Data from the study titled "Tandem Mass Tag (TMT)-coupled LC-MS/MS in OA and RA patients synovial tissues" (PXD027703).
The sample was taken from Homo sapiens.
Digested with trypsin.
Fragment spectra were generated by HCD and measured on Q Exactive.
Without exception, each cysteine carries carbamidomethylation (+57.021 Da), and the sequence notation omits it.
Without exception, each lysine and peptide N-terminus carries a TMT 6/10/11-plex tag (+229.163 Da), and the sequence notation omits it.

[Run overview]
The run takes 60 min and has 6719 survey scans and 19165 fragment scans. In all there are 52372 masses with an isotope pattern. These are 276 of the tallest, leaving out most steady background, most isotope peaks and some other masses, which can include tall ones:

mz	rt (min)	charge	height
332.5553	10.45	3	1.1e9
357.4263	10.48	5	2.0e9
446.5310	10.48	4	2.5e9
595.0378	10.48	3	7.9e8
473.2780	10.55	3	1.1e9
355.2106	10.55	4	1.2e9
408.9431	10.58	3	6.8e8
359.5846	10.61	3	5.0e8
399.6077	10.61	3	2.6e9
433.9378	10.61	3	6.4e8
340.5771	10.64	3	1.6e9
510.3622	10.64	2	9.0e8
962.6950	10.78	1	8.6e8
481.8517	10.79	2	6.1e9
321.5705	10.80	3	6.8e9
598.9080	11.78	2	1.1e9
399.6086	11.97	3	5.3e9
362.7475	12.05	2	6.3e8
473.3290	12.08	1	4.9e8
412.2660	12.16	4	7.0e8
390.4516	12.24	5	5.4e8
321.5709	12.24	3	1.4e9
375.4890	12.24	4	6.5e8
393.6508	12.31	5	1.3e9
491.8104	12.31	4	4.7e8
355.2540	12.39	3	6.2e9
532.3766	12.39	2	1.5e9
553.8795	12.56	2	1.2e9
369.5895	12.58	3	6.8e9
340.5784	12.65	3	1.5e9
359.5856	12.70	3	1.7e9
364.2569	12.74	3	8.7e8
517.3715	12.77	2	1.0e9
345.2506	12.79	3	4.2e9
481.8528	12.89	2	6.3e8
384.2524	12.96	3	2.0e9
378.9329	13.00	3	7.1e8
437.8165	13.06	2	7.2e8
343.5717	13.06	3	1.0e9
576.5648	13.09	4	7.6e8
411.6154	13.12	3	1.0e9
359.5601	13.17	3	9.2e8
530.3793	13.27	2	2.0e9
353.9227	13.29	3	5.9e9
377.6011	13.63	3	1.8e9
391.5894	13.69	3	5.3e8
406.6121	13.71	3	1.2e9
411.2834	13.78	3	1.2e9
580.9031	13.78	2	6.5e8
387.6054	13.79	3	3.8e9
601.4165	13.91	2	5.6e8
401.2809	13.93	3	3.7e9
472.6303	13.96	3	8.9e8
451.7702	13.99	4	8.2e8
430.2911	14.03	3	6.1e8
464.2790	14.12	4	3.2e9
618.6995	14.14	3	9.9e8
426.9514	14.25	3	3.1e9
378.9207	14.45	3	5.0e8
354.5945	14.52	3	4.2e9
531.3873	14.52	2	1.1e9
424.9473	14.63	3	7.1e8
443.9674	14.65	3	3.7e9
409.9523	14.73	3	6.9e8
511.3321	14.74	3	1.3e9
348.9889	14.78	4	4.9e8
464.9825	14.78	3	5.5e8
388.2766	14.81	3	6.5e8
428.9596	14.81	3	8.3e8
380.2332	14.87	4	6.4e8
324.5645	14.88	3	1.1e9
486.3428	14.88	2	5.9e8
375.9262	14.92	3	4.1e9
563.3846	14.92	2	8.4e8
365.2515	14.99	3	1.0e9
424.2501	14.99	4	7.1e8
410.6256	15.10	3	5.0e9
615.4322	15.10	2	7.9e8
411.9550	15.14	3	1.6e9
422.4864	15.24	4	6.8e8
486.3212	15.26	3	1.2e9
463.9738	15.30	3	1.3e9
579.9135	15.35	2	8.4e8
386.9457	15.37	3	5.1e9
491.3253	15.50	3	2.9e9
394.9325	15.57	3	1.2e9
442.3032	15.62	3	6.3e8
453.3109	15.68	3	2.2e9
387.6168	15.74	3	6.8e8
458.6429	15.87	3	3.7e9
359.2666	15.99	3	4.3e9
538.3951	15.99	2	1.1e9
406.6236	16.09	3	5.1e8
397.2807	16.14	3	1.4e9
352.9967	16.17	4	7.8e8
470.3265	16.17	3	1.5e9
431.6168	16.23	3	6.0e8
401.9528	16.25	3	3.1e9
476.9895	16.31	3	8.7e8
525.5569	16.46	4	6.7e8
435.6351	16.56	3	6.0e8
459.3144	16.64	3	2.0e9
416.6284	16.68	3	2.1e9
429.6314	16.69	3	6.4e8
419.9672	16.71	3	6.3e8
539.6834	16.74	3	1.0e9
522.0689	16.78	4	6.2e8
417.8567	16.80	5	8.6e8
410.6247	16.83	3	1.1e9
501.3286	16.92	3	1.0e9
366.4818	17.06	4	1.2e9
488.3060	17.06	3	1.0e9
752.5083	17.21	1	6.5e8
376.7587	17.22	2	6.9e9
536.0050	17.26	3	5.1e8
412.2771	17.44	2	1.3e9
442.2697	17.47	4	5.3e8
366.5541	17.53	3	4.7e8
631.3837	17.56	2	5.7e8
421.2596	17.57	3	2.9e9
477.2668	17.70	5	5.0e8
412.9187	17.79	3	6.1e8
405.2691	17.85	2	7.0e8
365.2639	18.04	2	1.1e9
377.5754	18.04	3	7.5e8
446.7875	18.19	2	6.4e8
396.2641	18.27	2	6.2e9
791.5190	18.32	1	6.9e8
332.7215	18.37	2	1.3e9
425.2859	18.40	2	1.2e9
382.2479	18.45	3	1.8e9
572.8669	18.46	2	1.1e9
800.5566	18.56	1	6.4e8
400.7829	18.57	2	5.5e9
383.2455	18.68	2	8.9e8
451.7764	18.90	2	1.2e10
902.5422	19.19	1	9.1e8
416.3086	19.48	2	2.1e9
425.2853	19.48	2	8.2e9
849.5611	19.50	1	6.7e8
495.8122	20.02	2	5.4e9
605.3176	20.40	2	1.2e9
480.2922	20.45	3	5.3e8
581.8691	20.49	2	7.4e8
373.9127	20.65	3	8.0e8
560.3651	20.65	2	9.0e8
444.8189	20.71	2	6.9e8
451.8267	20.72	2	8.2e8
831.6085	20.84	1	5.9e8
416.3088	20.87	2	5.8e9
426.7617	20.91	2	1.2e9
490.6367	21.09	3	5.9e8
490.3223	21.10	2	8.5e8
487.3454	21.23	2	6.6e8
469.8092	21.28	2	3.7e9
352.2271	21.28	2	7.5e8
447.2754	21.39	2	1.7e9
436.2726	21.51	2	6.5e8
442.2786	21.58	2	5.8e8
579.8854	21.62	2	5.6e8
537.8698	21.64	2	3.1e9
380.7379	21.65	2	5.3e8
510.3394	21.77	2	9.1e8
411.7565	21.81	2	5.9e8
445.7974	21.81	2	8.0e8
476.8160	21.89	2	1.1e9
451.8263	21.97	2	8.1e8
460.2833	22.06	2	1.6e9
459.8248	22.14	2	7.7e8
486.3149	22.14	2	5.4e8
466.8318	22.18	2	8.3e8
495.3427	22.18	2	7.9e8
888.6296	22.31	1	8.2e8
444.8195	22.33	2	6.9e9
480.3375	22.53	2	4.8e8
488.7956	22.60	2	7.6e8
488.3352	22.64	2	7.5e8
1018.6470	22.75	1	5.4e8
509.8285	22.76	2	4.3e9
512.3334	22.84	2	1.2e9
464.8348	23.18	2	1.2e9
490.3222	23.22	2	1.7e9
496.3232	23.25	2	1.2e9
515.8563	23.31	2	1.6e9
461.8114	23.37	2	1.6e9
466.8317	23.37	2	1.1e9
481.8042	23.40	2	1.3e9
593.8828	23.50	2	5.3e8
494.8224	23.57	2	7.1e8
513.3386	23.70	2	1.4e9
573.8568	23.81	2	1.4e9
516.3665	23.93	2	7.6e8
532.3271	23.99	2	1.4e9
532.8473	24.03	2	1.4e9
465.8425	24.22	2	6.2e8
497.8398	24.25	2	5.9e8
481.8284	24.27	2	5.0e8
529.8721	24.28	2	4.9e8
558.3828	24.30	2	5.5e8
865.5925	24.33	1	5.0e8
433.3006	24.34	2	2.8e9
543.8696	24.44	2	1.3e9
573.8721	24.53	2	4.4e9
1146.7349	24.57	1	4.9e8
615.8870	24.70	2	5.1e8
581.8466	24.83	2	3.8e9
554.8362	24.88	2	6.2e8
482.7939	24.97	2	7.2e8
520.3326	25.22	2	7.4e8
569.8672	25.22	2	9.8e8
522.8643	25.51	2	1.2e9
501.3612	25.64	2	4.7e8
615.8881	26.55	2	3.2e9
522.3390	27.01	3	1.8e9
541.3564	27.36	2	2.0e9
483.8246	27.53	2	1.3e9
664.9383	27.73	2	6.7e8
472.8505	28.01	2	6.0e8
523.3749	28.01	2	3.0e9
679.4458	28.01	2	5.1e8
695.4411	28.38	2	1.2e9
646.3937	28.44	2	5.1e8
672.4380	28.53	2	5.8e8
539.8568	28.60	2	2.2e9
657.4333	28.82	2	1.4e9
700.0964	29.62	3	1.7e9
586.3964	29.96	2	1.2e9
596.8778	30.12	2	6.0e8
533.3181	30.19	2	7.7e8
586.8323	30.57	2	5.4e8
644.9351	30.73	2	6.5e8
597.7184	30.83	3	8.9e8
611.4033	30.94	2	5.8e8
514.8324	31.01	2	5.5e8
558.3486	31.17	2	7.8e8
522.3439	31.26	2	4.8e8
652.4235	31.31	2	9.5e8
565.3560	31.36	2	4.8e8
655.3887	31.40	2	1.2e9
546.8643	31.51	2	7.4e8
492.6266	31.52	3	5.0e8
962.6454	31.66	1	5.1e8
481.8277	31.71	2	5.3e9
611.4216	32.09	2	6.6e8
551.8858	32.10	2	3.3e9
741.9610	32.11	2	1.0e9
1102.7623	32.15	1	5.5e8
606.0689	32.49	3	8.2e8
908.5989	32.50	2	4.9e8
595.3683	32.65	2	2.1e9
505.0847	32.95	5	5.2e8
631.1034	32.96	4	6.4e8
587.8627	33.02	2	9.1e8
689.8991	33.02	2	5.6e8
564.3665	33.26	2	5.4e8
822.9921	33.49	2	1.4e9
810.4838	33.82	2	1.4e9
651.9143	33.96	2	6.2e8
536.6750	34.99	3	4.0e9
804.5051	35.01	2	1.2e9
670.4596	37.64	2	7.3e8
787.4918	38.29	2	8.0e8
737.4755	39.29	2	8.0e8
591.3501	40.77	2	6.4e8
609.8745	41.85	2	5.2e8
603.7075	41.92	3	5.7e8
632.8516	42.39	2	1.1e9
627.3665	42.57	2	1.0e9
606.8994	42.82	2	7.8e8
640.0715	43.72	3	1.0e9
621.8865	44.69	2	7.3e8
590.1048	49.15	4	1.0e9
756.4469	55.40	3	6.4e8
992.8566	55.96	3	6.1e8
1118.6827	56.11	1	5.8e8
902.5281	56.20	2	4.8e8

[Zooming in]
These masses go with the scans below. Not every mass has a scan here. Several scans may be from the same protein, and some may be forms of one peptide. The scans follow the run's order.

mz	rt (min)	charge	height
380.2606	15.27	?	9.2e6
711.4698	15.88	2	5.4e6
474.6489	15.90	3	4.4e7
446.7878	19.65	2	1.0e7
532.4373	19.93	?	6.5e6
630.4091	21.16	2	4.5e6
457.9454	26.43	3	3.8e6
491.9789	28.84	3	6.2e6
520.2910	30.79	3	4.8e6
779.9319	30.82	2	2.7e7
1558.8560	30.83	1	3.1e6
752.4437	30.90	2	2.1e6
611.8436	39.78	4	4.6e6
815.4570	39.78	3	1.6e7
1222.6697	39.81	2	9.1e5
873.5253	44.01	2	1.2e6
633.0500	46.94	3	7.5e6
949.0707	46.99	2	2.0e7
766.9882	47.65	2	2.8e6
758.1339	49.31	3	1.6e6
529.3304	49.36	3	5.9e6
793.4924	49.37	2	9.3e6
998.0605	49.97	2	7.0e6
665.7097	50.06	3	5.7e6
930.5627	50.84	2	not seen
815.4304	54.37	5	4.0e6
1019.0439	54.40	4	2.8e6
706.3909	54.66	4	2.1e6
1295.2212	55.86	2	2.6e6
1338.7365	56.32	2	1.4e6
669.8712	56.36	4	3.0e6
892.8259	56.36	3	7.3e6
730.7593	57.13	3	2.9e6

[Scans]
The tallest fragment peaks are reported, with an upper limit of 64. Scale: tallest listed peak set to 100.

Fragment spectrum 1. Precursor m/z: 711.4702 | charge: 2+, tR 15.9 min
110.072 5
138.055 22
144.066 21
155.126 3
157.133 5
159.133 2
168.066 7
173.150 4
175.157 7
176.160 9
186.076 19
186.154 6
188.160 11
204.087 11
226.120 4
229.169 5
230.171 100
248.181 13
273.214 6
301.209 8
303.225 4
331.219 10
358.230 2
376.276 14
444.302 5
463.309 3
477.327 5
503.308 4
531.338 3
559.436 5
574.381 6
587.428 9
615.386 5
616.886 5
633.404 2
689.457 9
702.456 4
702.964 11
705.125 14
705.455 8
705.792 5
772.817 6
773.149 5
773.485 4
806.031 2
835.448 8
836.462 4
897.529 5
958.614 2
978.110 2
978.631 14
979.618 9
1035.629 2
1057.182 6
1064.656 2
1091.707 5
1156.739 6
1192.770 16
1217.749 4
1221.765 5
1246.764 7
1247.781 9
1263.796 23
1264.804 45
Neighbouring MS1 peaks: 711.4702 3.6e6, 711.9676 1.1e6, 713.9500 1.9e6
Interpreted peaks: tag ion 230.171, y1 376.276, y5 978.631, prec-17^2+ 702.964, b1 331.219, y2 477.327, y6 1091.707, b2 444.302, prec-18^2+ 702.456, a1 303.225, b3 531.338
What it could be:
  TISGKTK (fairly confident)

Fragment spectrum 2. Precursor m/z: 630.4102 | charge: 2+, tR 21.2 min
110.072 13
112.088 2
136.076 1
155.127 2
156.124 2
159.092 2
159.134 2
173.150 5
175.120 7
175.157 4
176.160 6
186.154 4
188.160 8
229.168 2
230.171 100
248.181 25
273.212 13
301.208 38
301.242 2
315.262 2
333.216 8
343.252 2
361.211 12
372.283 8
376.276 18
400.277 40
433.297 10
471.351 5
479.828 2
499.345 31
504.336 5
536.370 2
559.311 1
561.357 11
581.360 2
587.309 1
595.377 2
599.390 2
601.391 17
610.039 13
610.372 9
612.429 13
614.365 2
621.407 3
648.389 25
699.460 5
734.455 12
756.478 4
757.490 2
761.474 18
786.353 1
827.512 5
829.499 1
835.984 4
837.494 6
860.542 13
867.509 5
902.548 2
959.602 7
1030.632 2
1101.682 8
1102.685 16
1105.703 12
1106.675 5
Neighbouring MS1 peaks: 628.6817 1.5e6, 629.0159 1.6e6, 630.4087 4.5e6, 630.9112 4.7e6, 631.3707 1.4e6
Interpreted peaks: tag ion 230.171, b2 400.277, b1 301.208, b3 499.345, y5 648.389, y1 376.276, y6 761.474, y7 860.542, b4 612.429, a1 273.212, y4 561.357, y2 433.297, a2 372.283, y8 959.602, b5 699.460, y3 504.336, b7 827.512, a3 471.351, b6 756.478, prec-18^2+ 621.407
What it could be:
  AVVISGAGK (confident)

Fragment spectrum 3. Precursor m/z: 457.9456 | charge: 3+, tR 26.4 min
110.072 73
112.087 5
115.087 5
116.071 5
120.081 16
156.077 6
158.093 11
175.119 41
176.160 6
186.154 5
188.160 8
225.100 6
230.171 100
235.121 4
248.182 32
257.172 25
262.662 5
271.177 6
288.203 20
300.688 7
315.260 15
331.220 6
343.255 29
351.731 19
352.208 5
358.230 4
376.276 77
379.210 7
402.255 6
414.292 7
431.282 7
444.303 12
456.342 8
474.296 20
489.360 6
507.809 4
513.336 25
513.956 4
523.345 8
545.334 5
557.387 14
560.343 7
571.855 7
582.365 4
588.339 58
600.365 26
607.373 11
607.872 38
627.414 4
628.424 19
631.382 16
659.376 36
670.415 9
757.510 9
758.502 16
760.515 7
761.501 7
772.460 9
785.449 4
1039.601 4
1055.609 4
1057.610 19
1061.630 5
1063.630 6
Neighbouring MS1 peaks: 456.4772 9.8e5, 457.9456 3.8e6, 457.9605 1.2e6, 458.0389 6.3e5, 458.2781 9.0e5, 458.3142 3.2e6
Interpreted peaks: tag ion 230.171, y1 376.276, imm(H) 110.072, b3 588.339, b4 659.376, b1 343.255, y3 600.365, y2 513.336, y2^2+ 257.172, b2 474.296, a4 631.382, a1 315.260, b5 772.460, a3 560.343, y3^2+ 300.688, internal-SH 225.100
What it could be:
  IMNALSHK (confident)

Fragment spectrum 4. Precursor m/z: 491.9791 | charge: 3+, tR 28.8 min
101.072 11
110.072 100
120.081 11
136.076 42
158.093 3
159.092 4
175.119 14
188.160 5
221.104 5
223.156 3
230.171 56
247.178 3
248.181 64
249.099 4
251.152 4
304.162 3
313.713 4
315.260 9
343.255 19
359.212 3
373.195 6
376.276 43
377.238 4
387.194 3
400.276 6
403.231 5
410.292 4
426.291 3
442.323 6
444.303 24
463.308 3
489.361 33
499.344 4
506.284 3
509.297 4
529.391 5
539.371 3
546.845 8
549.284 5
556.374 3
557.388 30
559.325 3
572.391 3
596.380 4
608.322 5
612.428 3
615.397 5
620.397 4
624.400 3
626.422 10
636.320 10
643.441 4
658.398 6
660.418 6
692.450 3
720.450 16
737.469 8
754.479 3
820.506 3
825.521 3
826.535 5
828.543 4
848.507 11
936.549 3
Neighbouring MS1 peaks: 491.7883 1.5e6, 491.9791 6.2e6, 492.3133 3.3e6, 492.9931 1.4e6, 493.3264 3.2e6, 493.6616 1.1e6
Interpreted peaks: imm(H) 110.072, tag ion 230.171, y1 376.276, imm(Y) 136.076, y2 489.361, b3 557.388, b2 444.303, b1 343.255, b4 720.450, imm(Q) 101.072, b5 848.507, y3 626.422, a1 315.260, prec^2+ 737.469, a3 529.391, y3^2+ 313.713, internal-HL 251.152, internal-HL-28 223.156, b3-18 539.371, b2-18 426.291, y4 754.479
What it could be:
  ITLYQHLK (confident)

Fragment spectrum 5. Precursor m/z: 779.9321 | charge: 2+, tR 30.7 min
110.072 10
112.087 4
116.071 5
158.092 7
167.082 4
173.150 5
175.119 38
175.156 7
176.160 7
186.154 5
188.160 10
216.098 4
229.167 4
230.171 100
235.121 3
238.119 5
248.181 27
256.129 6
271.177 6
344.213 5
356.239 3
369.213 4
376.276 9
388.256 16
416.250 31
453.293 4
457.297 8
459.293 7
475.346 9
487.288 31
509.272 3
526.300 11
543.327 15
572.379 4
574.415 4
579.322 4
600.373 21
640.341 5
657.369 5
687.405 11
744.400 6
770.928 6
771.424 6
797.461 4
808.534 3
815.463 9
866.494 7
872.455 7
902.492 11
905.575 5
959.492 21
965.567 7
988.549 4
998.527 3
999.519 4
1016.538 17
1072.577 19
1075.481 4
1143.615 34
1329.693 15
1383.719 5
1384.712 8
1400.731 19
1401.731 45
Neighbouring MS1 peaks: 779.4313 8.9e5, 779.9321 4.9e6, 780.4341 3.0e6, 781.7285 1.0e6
Interpreted peaks: tag ion 230.171, y1 175.119, y11 1143.615, b1 416.250, b2 487.288, y9 959.492, b3 600.373, y10 1072.577, b7 1016.538, a1 388.256, y5 543.327, b4 687.405, y5-17 526.300, b6 902.492, b5 815.463, y1-17 158.092, y8 872.455, a2 459.293, y7 744.400, internal-PSA 256.129, prec-17^2+ 771.424, prec-18^2+ 770.928, y2-17 271.177, internal-PSA-18 238.119, y6 657.369, y6-17 640.341, imm(R-17) 112.087, b7-17 999.519, a3 572.379, internal-SQ 216.098, a7 988.549, internal-PSAL 369.213, b7-18 998.527
What it could be:
  WALSQSNPSALR (confident)

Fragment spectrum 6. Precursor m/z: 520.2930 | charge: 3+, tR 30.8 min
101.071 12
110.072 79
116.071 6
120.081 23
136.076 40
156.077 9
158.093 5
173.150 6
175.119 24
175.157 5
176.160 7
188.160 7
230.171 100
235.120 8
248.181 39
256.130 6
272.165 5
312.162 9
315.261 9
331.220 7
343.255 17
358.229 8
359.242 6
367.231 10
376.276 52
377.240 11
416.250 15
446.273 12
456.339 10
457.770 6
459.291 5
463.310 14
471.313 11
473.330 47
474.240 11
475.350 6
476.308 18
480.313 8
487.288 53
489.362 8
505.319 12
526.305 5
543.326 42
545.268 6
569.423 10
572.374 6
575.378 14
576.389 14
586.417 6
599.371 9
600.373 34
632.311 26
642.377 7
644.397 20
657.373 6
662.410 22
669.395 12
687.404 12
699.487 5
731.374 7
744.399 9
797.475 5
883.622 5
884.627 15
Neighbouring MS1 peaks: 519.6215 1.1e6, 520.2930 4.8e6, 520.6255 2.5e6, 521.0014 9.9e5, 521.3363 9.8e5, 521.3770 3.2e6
Same neutral mass as scan 5, in a different charge state and at about the same time. Shared peaks include that scan's b1, b2, b3, b4, y1, y5, y6 and y7.
Interpreted peaks: tag ion 230.171, b2 487.288, y5 543.326, b3 600.373, y1 175.119, b1 416.250, b4-18 669.395, imm(Q) 101.071, b4 687.404, y4 446.273, y7 744.399, y3 359.242, y6 657.373, a3 572.374, internal-PSA 256.130, a2 459.291, y5^2+ 272.165, y1-17 158.093, y5-17 526.305
What it could be:
  WALSQSNPSALR (confident)

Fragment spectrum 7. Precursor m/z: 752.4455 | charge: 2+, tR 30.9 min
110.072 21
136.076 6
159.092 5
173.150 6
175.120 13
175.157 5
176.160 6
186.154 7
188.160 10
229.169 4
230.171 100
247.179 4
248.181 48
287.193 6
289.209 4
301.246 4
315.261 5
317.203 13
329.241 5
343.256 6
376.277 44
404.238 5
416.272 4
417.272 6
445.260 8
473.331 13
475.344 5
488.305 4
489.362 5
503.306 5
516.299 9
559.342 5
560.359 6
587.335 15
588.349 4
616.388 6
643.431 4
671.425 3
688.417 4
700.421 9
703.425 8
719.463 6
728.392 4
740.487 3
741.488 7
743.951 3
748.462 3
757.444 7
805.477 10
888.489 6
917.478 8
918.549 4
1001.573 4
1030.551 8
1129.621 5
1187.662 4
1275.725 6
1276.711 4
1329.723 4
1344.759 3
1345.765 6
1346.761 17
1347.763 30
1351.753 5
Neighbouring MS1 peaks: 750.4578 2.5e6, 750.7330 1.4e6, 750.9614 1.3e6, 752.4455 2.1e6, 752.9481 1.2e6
Interpreted peaks: tag ion 230.171, y1 175.120, b1 317.203, y6 700.421, b5 703.425, y8 888.489, b4 616.388, b2 404.238, b3 503.306, a1 289.209, y9 1001.573, y11 1187.662
What it could be:
  SSVLSTGNQLLR (fairly confident)

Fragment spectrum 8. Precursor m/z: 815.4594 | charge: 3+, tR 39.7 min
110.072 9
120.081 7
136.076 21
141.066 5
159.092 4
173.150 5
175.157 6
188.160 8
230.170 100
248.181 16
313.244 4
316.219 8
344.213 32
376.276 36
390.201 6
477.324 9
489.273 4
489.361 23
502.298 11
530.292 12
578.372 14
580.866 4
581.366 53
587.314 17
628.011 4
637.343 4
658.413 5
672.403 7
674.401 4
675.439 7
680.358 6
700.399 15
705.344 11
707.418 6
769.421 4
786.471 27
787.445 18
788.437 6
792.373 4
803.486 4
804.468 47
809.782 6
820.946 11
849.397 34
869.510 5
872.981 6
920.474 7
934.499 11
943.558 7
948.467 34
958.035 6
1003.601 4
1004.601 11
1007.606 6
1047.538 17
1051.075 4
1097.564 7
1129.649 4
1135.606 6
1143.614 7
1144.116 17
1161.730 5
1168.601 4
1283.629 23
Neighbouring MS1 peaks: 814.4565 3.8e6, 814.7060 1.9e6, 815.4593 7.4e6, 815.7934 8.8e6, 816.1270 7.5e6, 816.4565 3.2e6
Interpreted peaks: tag ion 230.170, y6^2+ 581.366, y5 804.468, y1 376.276, b1 344.213, b9 1283.629, imm(Y) 136.076, b3 587.314, b4 700.399, y3 578.372, b2 530.292, a2 502.298, b6 934.499, b10^2+ 820.946, y2 477.324, a1 316.219, a4 672.403, b7 1097.564, imm(F) 120.081, prec-17^3+ 809.782, y13^2+ 958.035, y11^2+ 872.981, y4 707.418, y6 1161.730, imm(W) 159.092, y8^2+ 674.401, b5-18 769.421, b8 1168.601, y14^2+ 1051.075
What it could be:
  NWGLSFYADKPETTK (fairly confident)

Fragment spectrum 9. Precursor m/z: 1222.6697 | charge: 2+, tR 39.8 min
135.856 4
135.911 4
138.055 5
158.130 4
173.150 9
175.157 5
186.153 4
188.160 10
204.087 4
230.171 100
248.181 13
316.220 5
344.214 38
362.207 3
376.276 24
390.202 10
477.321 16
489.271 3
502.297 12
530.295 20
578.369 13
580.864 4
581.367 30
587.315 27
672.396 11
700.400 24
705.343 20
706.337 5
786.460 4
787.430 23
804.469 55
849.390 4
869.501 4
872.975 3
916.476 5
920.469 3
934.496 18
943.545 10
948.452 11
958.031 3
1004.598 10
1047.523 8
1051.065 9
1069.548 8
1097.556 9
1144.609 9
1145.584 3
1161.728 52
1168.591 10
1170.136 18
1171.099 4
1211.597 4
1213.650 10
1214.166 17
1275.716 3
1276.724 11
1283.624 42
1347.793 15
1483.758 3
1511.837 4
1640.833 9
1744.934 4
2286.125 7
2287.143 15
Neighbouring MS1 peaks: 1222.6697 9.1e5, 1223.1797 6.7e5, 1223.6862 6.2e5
The same neutral mass as scan 8, in a different charge state and at about the same time. The peaks in common include that scan's y1, y2, y3, y5, y6, y11^2+, y13^2+ and y14^2+.
Interpreted peaks: tag ion 230.171, y5 804.469, y6 1161.728, b9 1283.624, b1 344.214, b3 587.315, b4 700.400, y1 376.276, b5 787.430, b2 530.295, b6 934.496, prec-17^2+ 1214.166, y2 477.321, y8 1347.793, y3 578.369, a2 502.297, b8 1168.591, prec-18^2+ 1213.650, y14^2+ 1051.065, b7 1097.556, b6-18 916.476, a1 316.220, y5-18 786.460, y11 1744.934, y11^2+ 872.975, y13^2+ 958.031
What it could be:
  NWGLSFYADKPETTK (fairly confident)

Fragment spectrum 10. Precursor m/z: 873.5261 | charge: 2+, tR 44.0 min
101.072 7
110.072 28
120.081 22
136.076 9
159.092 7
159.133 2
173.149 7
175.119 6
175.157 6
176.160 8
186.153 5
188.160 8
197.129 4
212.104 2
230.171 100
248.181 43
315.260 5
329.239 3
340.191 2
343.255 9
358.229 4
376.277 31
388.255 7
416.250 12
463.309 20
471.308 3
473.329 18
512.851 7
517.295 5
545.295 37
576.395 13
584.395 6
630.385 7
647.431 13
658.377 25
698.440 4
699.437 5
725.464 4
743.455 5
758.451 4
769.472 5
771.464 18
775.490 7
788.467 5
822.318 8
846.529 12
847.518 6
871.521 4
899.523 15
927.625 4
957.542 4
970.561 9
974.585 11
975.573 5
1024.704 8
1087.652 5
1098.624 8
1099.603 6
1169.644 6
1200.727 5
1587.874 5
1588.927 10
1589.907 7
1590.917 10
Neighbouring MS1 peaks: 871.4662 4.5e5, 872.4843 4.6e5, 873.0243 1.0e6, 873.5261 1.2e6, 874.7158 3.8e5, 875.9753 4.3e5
Interpreted peaks: tag ion 230.171, b2 545.295, y1 376.277, b3 658.377, y2 463.309, b4 771.464, b5 899.523, y4 647.431, y3 576.395, b1 416.250, y6 846.529, y7 974.585, b6 970.561, b7 1098.624, imm(Q) 101.072, imm(W) 159.092, a3 630.385, y5 775.490, a1 388.255, b8 1169.644, a2 517.295, a5 871.521
What it could be:
  WELLQAQALSK selected as M+1 (confident)

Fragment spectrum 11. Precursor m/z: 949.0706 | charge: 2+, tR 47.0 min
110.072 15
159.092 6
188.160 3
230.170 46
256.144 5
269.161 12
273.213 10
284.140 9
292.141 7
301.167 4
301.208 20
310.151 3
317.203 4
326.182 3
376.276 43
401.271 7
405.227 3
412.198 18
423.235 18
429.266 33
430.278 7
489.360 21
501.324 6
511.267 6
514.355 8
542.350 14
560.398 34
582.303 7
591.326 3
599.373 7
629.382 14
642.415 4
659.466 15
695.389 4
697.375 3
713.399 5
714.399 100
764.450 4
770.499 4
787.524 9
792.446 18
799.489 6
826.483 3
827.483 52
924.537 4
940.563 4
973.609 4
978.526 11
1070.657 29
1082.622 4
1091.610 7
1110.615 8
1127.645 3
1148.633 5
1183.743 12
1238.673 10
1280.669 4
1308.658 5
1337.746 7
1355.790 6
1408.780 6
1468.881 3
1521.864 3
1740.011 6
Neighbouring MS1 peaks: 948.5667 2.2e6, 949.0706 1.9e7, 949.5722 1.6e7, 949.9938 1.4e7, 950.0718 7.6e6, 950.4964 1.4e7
Interpreted peaks: b5 714.399, b6 827.483, tag ion 230.170, y1 376.276, y3 560.398, b2 429.266, y7 1070.657, y2 489.360, b1 301.208, internal-PWQ 412.198, y4 659.466, b3 542.350, y8 1183.743, b9 1238.673, a1 273.213, y5 787.524, internal-PW 284.140, b8 1110.615, a3 514.355, a2 401.271, b10 1337.746, internal-PWQVA 582.303, b4 599.373, a6 799.489, internal-PWQV 511.267, imm(W) 159.092, b11 1408.780, y10 1355.790, internal-PW-28 256.144, y6 973.609, a8 1082.622, b7 924.537, prec-17^2+ 940.563, y5-17 770.499, internal-PWQVAI 695.389, y11 1468.881, b5-17 697.375, b12 1521.864
What it could be:
  AQLGDLPWQVAIK (confident)

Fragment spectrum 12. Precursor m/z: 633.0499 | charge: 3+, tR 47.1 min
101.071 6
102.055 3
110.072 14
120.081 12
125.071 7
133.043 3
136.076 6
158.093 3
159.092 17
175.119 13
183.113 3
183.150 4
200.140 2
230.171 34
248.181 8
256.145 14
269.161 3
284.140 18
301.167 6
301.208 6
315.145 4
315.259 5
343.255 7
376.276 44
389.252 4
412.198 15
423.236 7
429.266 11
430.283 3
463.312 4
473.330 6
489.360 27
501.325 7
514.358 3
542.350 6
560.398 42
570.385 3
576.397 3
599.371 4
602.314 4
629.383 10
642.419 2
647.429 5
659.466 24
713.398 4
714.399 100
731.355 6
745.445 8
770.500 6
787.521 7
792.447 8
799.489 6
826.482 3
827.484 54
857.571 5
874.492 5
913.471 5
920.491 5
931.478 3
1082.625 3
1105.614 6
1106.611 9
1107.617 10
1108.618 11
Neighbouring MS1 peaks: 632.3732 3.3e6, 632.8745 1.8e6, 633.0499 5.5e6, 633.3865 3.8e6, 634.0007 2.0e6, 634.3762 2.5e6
The same neutral mass as scan 11, at another charge and at about the same time. Shared peaks include scan 11's b4, b5, b6, y1, y2, y3, y4 and y5.
Interpreted peaks: b5 714.399, b6 827.484, y1 376.276, y3 560.398, tag ion 230.171, y2 489.360, y4 659.466, internal-PW 284.140, imm(W) 159.092, internal-PWQ 412.198, internal-PW-28 256.145, b2 429.266, y5 787.521, y5-17 770.500, a6 799.489, b3 542.350, b1 301.208, imm(Q) 101.071, internal-WQ 315.145, b4 599.371, a3 514.358
What it could be:
  AQLGDLPWQVAIK (confident)
Probable co-eluting peptide: LASMLETLR [z=2] - y1 175.119, y3 389.252, b3 501.325, b5 745.445, b6 874.492, y8 920.491

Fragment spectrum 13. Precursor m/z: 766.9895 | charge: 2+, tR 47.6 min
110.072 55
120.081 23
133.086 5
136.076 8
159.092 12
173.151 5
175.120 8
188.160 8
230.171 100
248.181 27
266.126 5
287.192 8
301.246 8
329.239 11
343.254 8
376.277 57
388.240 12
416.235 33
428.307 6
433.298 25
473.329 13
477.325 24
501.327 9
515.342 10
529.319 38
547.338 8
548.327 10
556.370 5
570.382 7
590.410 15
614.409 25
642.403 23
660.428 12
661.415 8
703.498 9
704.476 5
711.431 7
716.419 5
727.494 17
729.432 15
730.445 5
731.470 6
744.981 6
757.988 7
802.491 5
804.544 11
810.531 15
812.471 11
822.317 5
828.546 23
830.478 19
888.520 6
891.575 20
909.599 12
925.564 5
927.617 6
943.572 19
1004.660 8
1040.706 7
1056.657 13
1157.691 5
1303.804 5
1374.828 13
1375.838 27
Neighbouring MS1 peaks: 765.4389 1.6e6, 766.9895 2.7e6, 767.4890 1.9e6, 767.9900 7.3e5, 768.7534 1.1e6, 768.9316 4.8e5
Interpreted peaks: tag ion 230.171, y1 376.277, b3 529.319, b2 416.235, a4 614.409, y2 477.325, b4 642.403, y6 891.575, b6 830.478, b7 943.572, b5 729.432, y3 590.410, b8 1056.657, a2 388.240, b6-18 812.471, y5 804.544, a3 501.327, y4 703.498, b1 287.192, y7 1004.660, prec-18^2+ 757.988, b5-18 711.431, b7-18 925.564, b9 1157.691, a6 802.491
What it could be:
  GELLSTLLTK (confident)

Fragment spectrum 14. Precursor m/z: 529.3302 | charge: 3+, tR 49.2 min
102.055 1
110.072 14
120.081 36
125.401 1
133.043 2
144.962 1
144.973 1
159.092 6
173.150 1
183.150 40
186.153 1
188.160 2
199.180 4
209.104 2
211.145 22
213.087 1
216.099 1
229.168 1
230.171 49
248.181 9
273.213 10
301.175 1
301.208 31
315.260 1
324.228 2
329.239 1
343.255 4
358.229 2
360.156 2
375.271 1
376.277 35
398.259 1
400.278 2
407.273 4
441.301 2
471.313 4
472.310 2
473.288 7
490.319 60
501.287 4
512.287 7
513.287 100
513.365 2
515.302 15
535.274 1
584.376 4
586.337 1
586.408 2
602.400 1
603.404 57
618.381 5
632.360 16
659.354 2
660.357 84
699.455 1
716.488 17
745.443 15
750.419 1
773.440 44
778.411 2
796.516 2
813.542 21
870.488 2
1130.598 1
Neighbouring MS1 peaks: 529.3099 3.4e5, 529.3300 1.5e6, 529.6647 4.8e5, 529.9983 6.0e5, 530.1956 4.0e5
Interpreted peaks: b3 513.287, b4 660.357, y2 490.319, y3 603.404, tag ion 230.171, b5 773.440, internal-LP-28 183.150, imm(F) 120.081, y1 376.277, b1 301.208, internal-LP 211.145, y5 813.542, y4 716.488, a4 632.360, a5 745.443, a1 273.213, y2-17 473.288, y5^2+ 407.273, y2-18 472.310, internal-PDF 360.156, b6 870.488, y5-17 796.516, internal-LPL 324.228, internal-PD 213.087, b2 398.259, y4-17 699.455
What it could be:
  APDFLPLLNK (confident)

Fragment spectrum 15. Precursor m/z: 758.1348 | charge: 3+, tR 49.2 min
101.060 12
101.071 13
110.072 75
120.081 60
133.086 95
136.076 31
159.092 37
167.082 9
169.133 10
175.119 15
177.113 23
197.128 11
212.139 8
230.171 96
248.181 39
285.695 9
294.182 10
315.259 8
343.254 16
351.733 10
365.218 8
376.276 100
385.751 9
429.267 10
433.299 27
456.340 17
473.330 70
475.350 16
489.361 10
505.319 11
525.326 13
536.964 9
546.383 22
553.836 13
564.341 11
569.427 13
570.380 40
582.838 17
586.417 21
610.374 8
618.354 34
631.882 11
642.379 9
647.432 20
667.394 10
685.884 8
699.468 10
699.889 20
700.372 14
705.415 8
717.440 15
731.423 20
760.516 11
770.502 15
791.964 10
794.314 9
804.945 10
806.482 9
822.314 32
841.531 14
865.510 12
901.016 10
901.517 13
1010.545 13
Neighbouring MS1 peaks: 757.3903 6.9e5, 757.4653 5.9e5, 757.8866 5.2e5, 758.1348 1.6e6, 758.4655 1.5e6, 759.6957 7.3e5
Interpreted peaks: y1 376.276, tag ion 230.171, imm(F) 120.081, b7^2+ 618.354, imm(Y) 136.076, y2 433.299, y3 546.383, y4 647.432, b8^2+ 699.889, b6^2+ 582.838, y5 760.516, b2^2+ 351.733
What it could be:
  KDFVSEAYLITLGK selected as M+1 (fairly confident)

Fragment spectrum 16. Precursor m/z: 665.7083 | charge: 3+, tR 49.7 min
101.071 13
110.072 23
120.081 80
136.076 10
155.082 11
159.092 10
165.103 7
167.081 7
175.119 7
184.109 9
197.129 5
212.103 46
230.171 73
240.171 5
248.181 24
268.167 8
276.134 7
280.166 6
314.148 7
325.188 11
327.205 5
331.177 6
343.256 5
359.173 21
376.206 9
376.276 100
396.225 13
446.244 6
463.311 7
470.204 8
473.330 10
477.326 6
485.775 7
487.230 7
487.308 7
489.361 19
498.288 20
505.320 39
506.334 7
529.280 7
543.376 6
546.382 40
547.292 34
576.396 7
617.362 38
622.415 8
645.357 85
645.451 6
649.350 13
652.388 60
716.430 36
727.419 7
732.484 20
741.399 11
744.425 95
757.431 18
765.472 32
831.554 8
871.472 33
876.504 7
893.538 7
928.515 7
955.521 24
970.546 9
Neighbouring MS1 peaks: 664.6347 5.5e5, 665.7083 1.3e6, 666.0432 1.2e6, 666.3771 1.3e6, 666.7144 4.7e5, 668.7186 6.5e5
Interpreted peaks: y1 376.276, b6 744.425, b5 645.357, imm(F) 120.081, tag ion 230.171, y3 652.388, internal-PN 212.103, y2 505.320, a5 617.362, a6 716.430, y4 765.472, b8 955.521, internal-PNF 359.173, b4 498.288, imm(Q) 101.071, internal-PN-28 184.109, internal-PNFQ 487.230, internal-FQ 276.134, y5 893.538, y5-17 876.504, y2-18 487.308, internal-VP 197.129
What it could be:
  PGGGFVPNFQLFEK (confident)

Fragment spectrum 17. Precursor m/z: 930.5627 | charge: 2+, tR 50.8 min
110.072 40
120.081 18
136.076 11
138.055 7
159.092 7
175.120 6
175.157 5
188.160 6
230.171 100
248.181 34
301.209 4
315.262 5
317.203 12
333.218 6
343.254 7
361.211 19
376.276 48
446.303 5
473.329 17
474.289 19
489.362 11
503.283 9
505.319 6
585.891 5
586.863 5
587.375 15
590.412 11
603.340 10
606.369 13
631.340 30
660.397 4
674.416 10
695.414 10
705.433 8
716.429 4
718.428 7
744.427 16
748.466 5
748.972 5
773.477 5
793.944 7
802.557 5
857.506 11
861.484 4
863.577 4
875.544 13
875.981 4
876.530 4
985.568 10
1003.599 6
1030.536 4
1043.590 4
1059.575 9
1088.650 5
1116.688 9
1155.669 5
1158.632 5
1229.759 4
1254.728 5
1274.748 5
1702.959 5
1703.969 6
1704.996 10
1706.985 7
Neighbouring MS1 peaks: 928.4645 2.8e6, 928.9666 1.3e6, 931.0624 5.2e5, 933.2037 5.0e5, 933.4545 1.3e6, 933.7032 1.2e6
Interpreted peaks: tag ion 230.171, y1 376.276, b3 631.340, b4 744.427, y6 875.544, y3 606.369, b1 317.203, b5 857.506, b6 985.568, a3 603.340, y8 1116.688, b2 503.283, y4 705.433, imm(W) 159.092, y7 1003.599, y2 505.319, b8 1155.669, b9 1254.728, y9 1229.759, a4 716.429
What it could be:
  SWQILQGLVTEK (fairly confident)

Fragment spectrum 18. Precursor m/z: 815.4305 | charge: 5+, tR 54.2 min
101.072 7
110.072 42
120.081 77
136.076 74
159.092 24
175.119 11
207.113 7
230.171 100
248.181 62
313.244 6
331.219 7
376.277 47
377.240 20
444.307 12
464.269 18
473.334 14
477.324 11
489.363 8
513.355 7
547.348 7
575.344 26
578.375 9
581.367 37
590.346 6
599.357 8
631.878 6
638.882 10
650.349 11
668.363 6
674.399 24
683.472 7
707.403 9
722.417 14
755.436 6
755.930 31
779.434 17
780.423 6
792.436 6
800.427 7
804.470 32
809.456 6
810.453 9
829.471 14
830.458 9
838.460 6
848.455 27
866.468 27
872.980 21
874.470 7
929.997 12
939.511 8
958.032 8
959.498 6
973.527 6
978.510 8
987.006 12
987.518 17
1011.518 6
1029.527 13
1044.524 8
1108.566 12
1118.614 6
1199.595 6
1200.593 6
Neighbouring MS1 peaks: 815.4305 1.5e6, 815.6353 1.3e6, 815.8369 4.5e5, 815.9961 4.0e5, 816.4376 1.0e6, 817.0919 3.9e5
Compared with scan 8, the neutral mass is about 1628.76 Da heavier. Recurring here: scan 8's y1, y2, y3, y5, y6^2+, y8^2+, y11^2+ and y13^2+.
Interpreted peaks: tag ion 230.171, imm(F) 120.081, imm(Y) 136.076, y1 376.277, y6^2+ 581.367, y5 804.470, y9^2+ 755.930, b6 866.468, b6-18 848.455, b3 575.344, imm(W) 159.092, y8^2+ 674.399, y11^2+ 872.980, b5 779.434, b4 722.417, y10^2+ 829.471, b7 1029.527, b15^2+ 1108.566, b2 444.307, b12^2+ 929.997, b13^2+ 987.006, y2 477.324, y7^2+ 638.882, y3 578.375, y13^2+ 958.032, b13-17^2+ 978.510, y18^3+ 939.511, b1 331.219, a3 547.348, b7-18 1011.518
What it could be:
  TLMFGSYLDDEKNWGLSFYADKPETTK (fairly confident)

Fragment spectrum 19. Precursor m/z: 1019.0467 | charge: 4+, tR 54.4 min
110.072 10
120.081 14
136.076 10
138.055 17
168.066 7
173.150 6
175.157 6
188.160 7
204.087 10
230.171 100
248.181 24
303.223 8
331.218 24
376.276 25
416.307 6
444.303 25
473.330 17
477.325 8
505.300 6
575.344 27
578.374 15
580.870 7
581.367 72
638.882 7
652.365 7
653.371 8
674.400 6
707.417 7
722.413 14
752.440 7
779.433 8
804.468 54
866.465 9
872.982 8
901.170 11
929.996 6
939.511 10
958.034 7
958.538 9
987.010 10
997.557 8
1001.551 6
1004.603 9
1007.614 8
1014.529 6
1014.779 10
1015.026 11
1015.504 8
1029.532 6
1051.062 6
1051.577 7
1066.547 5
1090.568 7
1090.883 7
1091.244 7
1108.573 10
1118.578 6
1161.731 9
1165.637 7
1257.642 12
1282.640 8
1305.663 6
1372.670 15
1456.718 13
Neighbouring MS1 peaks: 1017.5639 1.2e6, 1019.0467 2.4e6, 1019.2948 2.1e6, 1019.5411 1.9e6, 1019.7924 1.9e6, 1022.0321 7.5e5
Same neutral mass as scan 18, in a different charge state and at about the same time. The peaks in common include scan 18's y3, y5, y6^2+, y7^2+, y8^2+, y11^2+, y13^2+ and y18^3+.
Interpreted peaks: tag ion 230.171, y6^2+ 581.367, y5 804.468, b3 575.344, y1 376.276, b2 444.303, b1 331.218, b10 1372.670, y3 578.374, b4 722.413, imm(F) 120.081, b21^2+ 1456.718, b9 1257.642, prec-17^4+ isotope 1015.026, y17^3+ 901.170, prec-17^4+ 1014.779, y18^3+ 939.511, imm(Y) 136.076, b13^2+ 987.010, b6 866.465, y13^2+ isotope 958.538, y6 1161.731, y2 477.325, a1 303.223, y11^2+ 872.982, b5 779.433, y7^2+ 638.882, b22^3+ 1090.568, y4 707.417, y13^2+ 958.034, y8^2+ 674.400, a2 416.307, b12^2+ 929.996, b7 1029.532
What it could be:
  TLMFGSYLDDEKNWGLSFYADKPETTK (confident)

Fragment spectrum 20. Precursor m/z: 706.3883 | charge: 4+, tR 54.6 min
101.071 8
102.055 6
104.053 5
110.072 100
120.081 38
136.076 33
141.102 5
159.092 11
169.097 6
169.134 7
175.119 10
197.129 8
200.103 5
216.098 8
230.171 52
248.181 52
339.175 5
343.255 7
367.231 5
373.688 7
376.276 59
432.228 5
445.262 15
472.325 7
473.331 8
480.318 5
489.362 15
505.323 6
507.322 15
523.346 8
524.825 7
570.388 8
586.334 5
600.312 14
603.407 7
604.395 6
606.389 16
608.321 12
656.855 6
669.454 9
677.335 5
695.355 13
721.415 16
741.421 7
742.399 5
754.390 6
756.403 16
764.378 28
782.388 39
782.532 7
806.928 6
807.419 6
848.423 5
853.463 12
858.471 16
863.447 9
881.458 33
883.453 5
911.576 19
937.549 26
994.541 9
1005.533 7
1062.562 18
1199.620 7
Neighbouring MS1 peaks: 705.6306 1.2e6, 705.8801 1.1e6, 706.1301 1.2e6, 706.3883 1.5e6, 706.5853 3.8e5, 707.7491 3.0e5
Interpreted peaks: imm(H) 110.072, y1 376.276, tag ion 230.171, b5 782.388, imm(F) 120.081, imm(Y) 136.076, b6 881.458, b5-18 764.378, y7 1062.562, y3 606.389, y12^2+ 756.403, y5 858.471, y4 721.415, y2 507.322, b2 445.262, y8^2+ 600.312, b4 695.355, a6 853.463, b3 608.321, b7 994.541, b6-18 863.447, internal-TN 216.098, y6 1005.533, y8 1199.620, a5 754.390, y9^2+ 656.855, imm(M) 104.053, internal-GAA 200.103
What it could be:
  TNYSSVLTNVGAALHGFHDVMK selected as M+3 (fairly confident)

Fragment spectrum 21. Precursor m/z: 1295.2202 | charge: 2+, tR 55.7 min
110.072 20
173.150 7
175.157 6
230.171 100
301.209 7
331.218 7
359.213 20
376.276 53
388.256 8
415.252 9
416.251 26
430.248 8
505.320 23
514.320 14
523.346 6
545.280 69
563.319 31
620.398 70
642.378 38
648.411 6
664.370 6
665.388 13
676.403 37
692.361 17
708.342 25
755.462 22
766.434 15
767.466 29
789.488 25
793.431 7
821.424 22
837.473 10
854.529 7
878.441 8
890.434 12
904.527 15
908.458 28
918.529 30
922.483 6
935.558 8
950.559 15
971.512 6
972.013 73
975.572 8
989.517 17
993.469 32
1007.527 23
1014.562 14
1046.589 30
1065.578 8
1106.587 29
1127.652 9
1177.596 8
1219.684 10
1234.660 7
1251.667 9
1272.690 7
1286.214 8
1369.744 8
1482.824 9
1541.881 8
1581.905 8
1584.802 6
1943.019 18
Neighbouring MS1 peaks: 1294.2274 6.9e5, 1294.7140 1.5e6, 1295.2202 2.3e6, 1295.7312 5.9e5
Interpreted peaks: tag ion 230.171, y3 620.398, y1 376.276, b3 676.403, b2 563.319, b6 1046.589, b5 918.529, b16^2+ 1106.587, y4 767.466, b1 416.251, b4 789.488, imm(H) 110.072, y5 904.527, a1 388.256, y6 975.572, y11 1541.881, b8 1272.690, a3 648.411, y2 523.346
What it could be:
  WFLLEQPEIQVAHFPFK selected as M+2 (leaning)
  WFLLEQPEIQ(deam)VAHFPFK selected as M+1 (doubtful)
Deamidation and a 13C precursor both add about 1 Da.

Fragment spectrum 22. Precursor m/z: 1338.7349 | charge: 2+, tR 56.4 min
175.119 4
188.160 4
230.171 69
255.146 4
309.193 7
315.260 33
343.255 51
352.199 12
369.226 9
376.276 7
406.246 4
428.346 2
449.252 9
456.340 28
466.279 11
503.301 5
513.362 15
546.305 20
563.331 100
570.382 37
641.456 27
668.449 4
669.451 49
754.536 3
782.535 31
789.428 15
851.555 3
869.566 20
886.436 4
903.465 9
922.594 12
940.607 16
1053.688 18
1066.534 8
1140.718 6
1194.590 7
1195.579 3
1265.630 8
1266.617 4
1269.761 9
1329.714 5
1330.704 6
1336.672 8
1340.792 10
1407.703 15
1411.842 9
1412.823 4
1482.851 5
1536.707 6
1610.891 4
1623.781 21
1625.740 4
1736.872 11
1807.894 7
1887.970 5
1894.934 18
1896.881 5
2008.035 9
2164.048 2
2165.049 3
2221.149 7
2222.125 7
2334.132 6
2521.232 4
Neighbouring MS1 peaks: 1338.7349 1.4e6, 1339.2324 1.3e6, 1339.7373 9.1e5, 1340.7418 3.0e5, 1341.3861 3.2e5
Interpreted peaks: y5 563.331, tag ion 230.171, b1 343.255, b5 669.451, b4 570.382, a1 315.260, b6 782.535, b2 456.340, a5 641.456, y15 1623.781, y5-17 546.305, b7 869.566, b9 1053.688, y18 1894.934, b8 940.607, y13 1407.703, b3 513.362, y7 789.428, y3-17 352.199, b8-18 922.594, y4 466.279, y16 1736.872, b12 1340.792, y4-17 449.252, b11 1269.761, y3 369.226, y19 2008.035, b13 1411.842, y8 903.465, y9 1066.534, y12 1336.672, y11 1265.630, y10 1194.590, y17 1807.894, y22 2221.149, b10 1140.718, y8-17 886.436, y1 175.119, y2-17 255.146, b7-18 851.555, a6 754.536, a2 428.346
What it could be:
  ILGGVISAISEAAAQYNPEPPPPR (confident)

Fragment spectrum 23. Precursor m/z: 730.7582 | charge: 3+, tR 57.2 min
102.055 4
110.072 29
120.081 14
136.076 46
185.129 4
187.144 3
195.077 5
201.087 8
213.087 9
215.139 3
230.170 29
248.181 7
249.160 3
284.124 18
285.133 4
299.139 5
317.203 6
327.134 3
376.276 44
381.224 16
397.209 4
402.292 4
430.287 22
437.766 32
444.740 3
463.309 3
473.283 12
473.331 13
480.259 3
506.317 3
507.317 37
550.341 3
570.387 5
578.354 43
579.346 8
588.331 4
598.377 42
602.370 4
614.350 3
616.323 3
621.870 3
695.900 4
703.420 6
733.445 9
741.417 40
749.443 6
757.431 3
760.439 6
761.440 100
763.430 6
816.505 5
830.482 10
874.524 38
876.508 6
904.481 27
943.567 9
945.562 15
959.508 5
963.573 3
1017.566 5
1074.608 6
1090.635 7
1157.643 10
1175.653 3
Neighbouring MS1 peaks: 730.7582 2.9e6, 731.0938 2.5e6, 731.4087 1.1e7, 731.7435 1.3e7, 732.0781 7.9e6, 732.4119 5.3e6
Interpreted peaks: none made
What it could be: unidentified
Part of the spectrum fits: SIPAYLAETLYYAMK [z=3] - y1 376.276, b2 430.287, y2 507.317, y3 578.354, b4 598.377, y4 741.417, b5 761.440, b6 874.524, y5 904.481, b7 945.562, y6 1017.566, b8 1074.608, b9 1175.653

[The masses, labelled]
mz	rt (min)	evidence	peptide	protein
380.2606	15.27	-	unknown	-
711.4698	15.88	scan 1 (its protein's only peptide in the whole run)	TISGKTK	ACSM3 (rests on one peptide)
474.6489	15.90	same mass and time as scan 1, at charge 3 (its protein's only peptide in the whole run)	TISGKTK	ACSM3 (rests on one peptide)
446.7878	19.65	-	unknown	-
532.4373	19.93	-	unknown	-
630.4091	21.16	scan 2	AVVISGAGK	ECH1
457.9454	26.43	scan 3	IMNALSHK	SYNE1
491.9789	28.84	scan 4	ITLYQHLK	SYNE1
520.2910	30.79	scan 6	WALSQSNPSALR	VCP
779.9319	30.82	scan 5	WALSQSNPSALR	VCP
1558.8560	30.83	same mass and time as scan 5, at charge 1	WALSQSNPSALR	VCP
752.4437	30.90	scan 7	SSVLSTGNQLLR	SYNE1
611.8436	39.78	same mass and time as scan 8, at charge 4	NWGLSFYADKPETTK	ORM2
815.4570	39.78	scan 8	NWGLSFYADKPETTK	ORM2
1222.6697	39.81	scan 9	NWGLSFYADKPETTK	ORM2
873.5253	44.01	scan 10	WELLQAQALSK selected as M+1	SYNE1
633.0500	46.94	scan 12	AQLGDLPWQVAIK	CFI
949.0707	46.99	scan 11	AQLGDLPWQVAIK	CFI
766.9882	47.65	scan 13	GELLSTLLTK	SYNE1
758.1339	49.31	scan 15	KDFVSEAYLITLGK selected as M+1	CYFIP1 (or a close relative)
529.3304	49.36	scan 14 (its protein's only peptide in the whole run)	APDFLPLLNK	RP2 (rests on one peptide)
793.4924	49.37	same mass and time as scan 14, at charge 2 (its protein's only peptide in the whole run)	APDFLPLLNK	RP2 (rests on one peptide)
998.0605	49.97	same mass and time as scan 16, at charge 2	PGGGFVPNFQLFEK	GPX3
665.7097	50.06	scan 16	PGGGFVPNFQLFEK	GPX3
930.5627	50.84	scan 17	SWQILQGLVTEK	SYNE1
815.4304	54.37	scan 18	TLMFGSYLDDEKNWGLSFYADKPETTK	ORM2
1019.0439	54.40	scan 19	TLMFGSYLDDEKNWGLSFYADKPETTK	ORM2
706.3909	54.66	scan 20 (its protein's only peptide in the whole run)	TNYSSVLTNVGAALHGFHDVMK selected as M+3	PPP1R21 (rests on one peptide)
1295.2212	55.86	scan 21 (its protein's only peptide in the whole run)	WFLLEQPEIQVAHFPFK selected as M+2 (uncertain)	SERPINF2 (rests on one peptide)
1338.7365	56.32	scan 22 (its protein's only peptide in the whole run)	ILGGVISAISEAAAQYNPEPPPPR	CAPNS1 (rests on one peptide)
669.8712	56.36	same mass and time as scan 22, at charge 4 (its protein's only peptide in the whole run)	ILGGVISAISEAAAQYNPEPPPPR	CAPNS1 (rests on one peptide)
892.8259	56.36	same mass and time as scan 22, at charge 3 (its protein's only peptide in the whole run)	ILGGVISAISEAAAQYNPEPPPPR	CAPNS1 (rests on one peptide)
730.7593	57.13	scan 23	unknown	-

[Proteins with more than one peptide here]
- Scans 3, 4, 7, 10, 13 and 17: 6 peptides of Nesprin-1 (SYNE1, Q8NF91). These scans cover residues 3128-3137, 4940-4947, 6729-6736, 6857-6868, 7002-7013 and 8421-8431 of its 8797 residues.
- Scans 8, 9, 18 and 19: 2 peptides of Alpha-1-acid glycoprotein 2 (ORM2, P19652). These scans cover residues 127-153 of its 201 residues.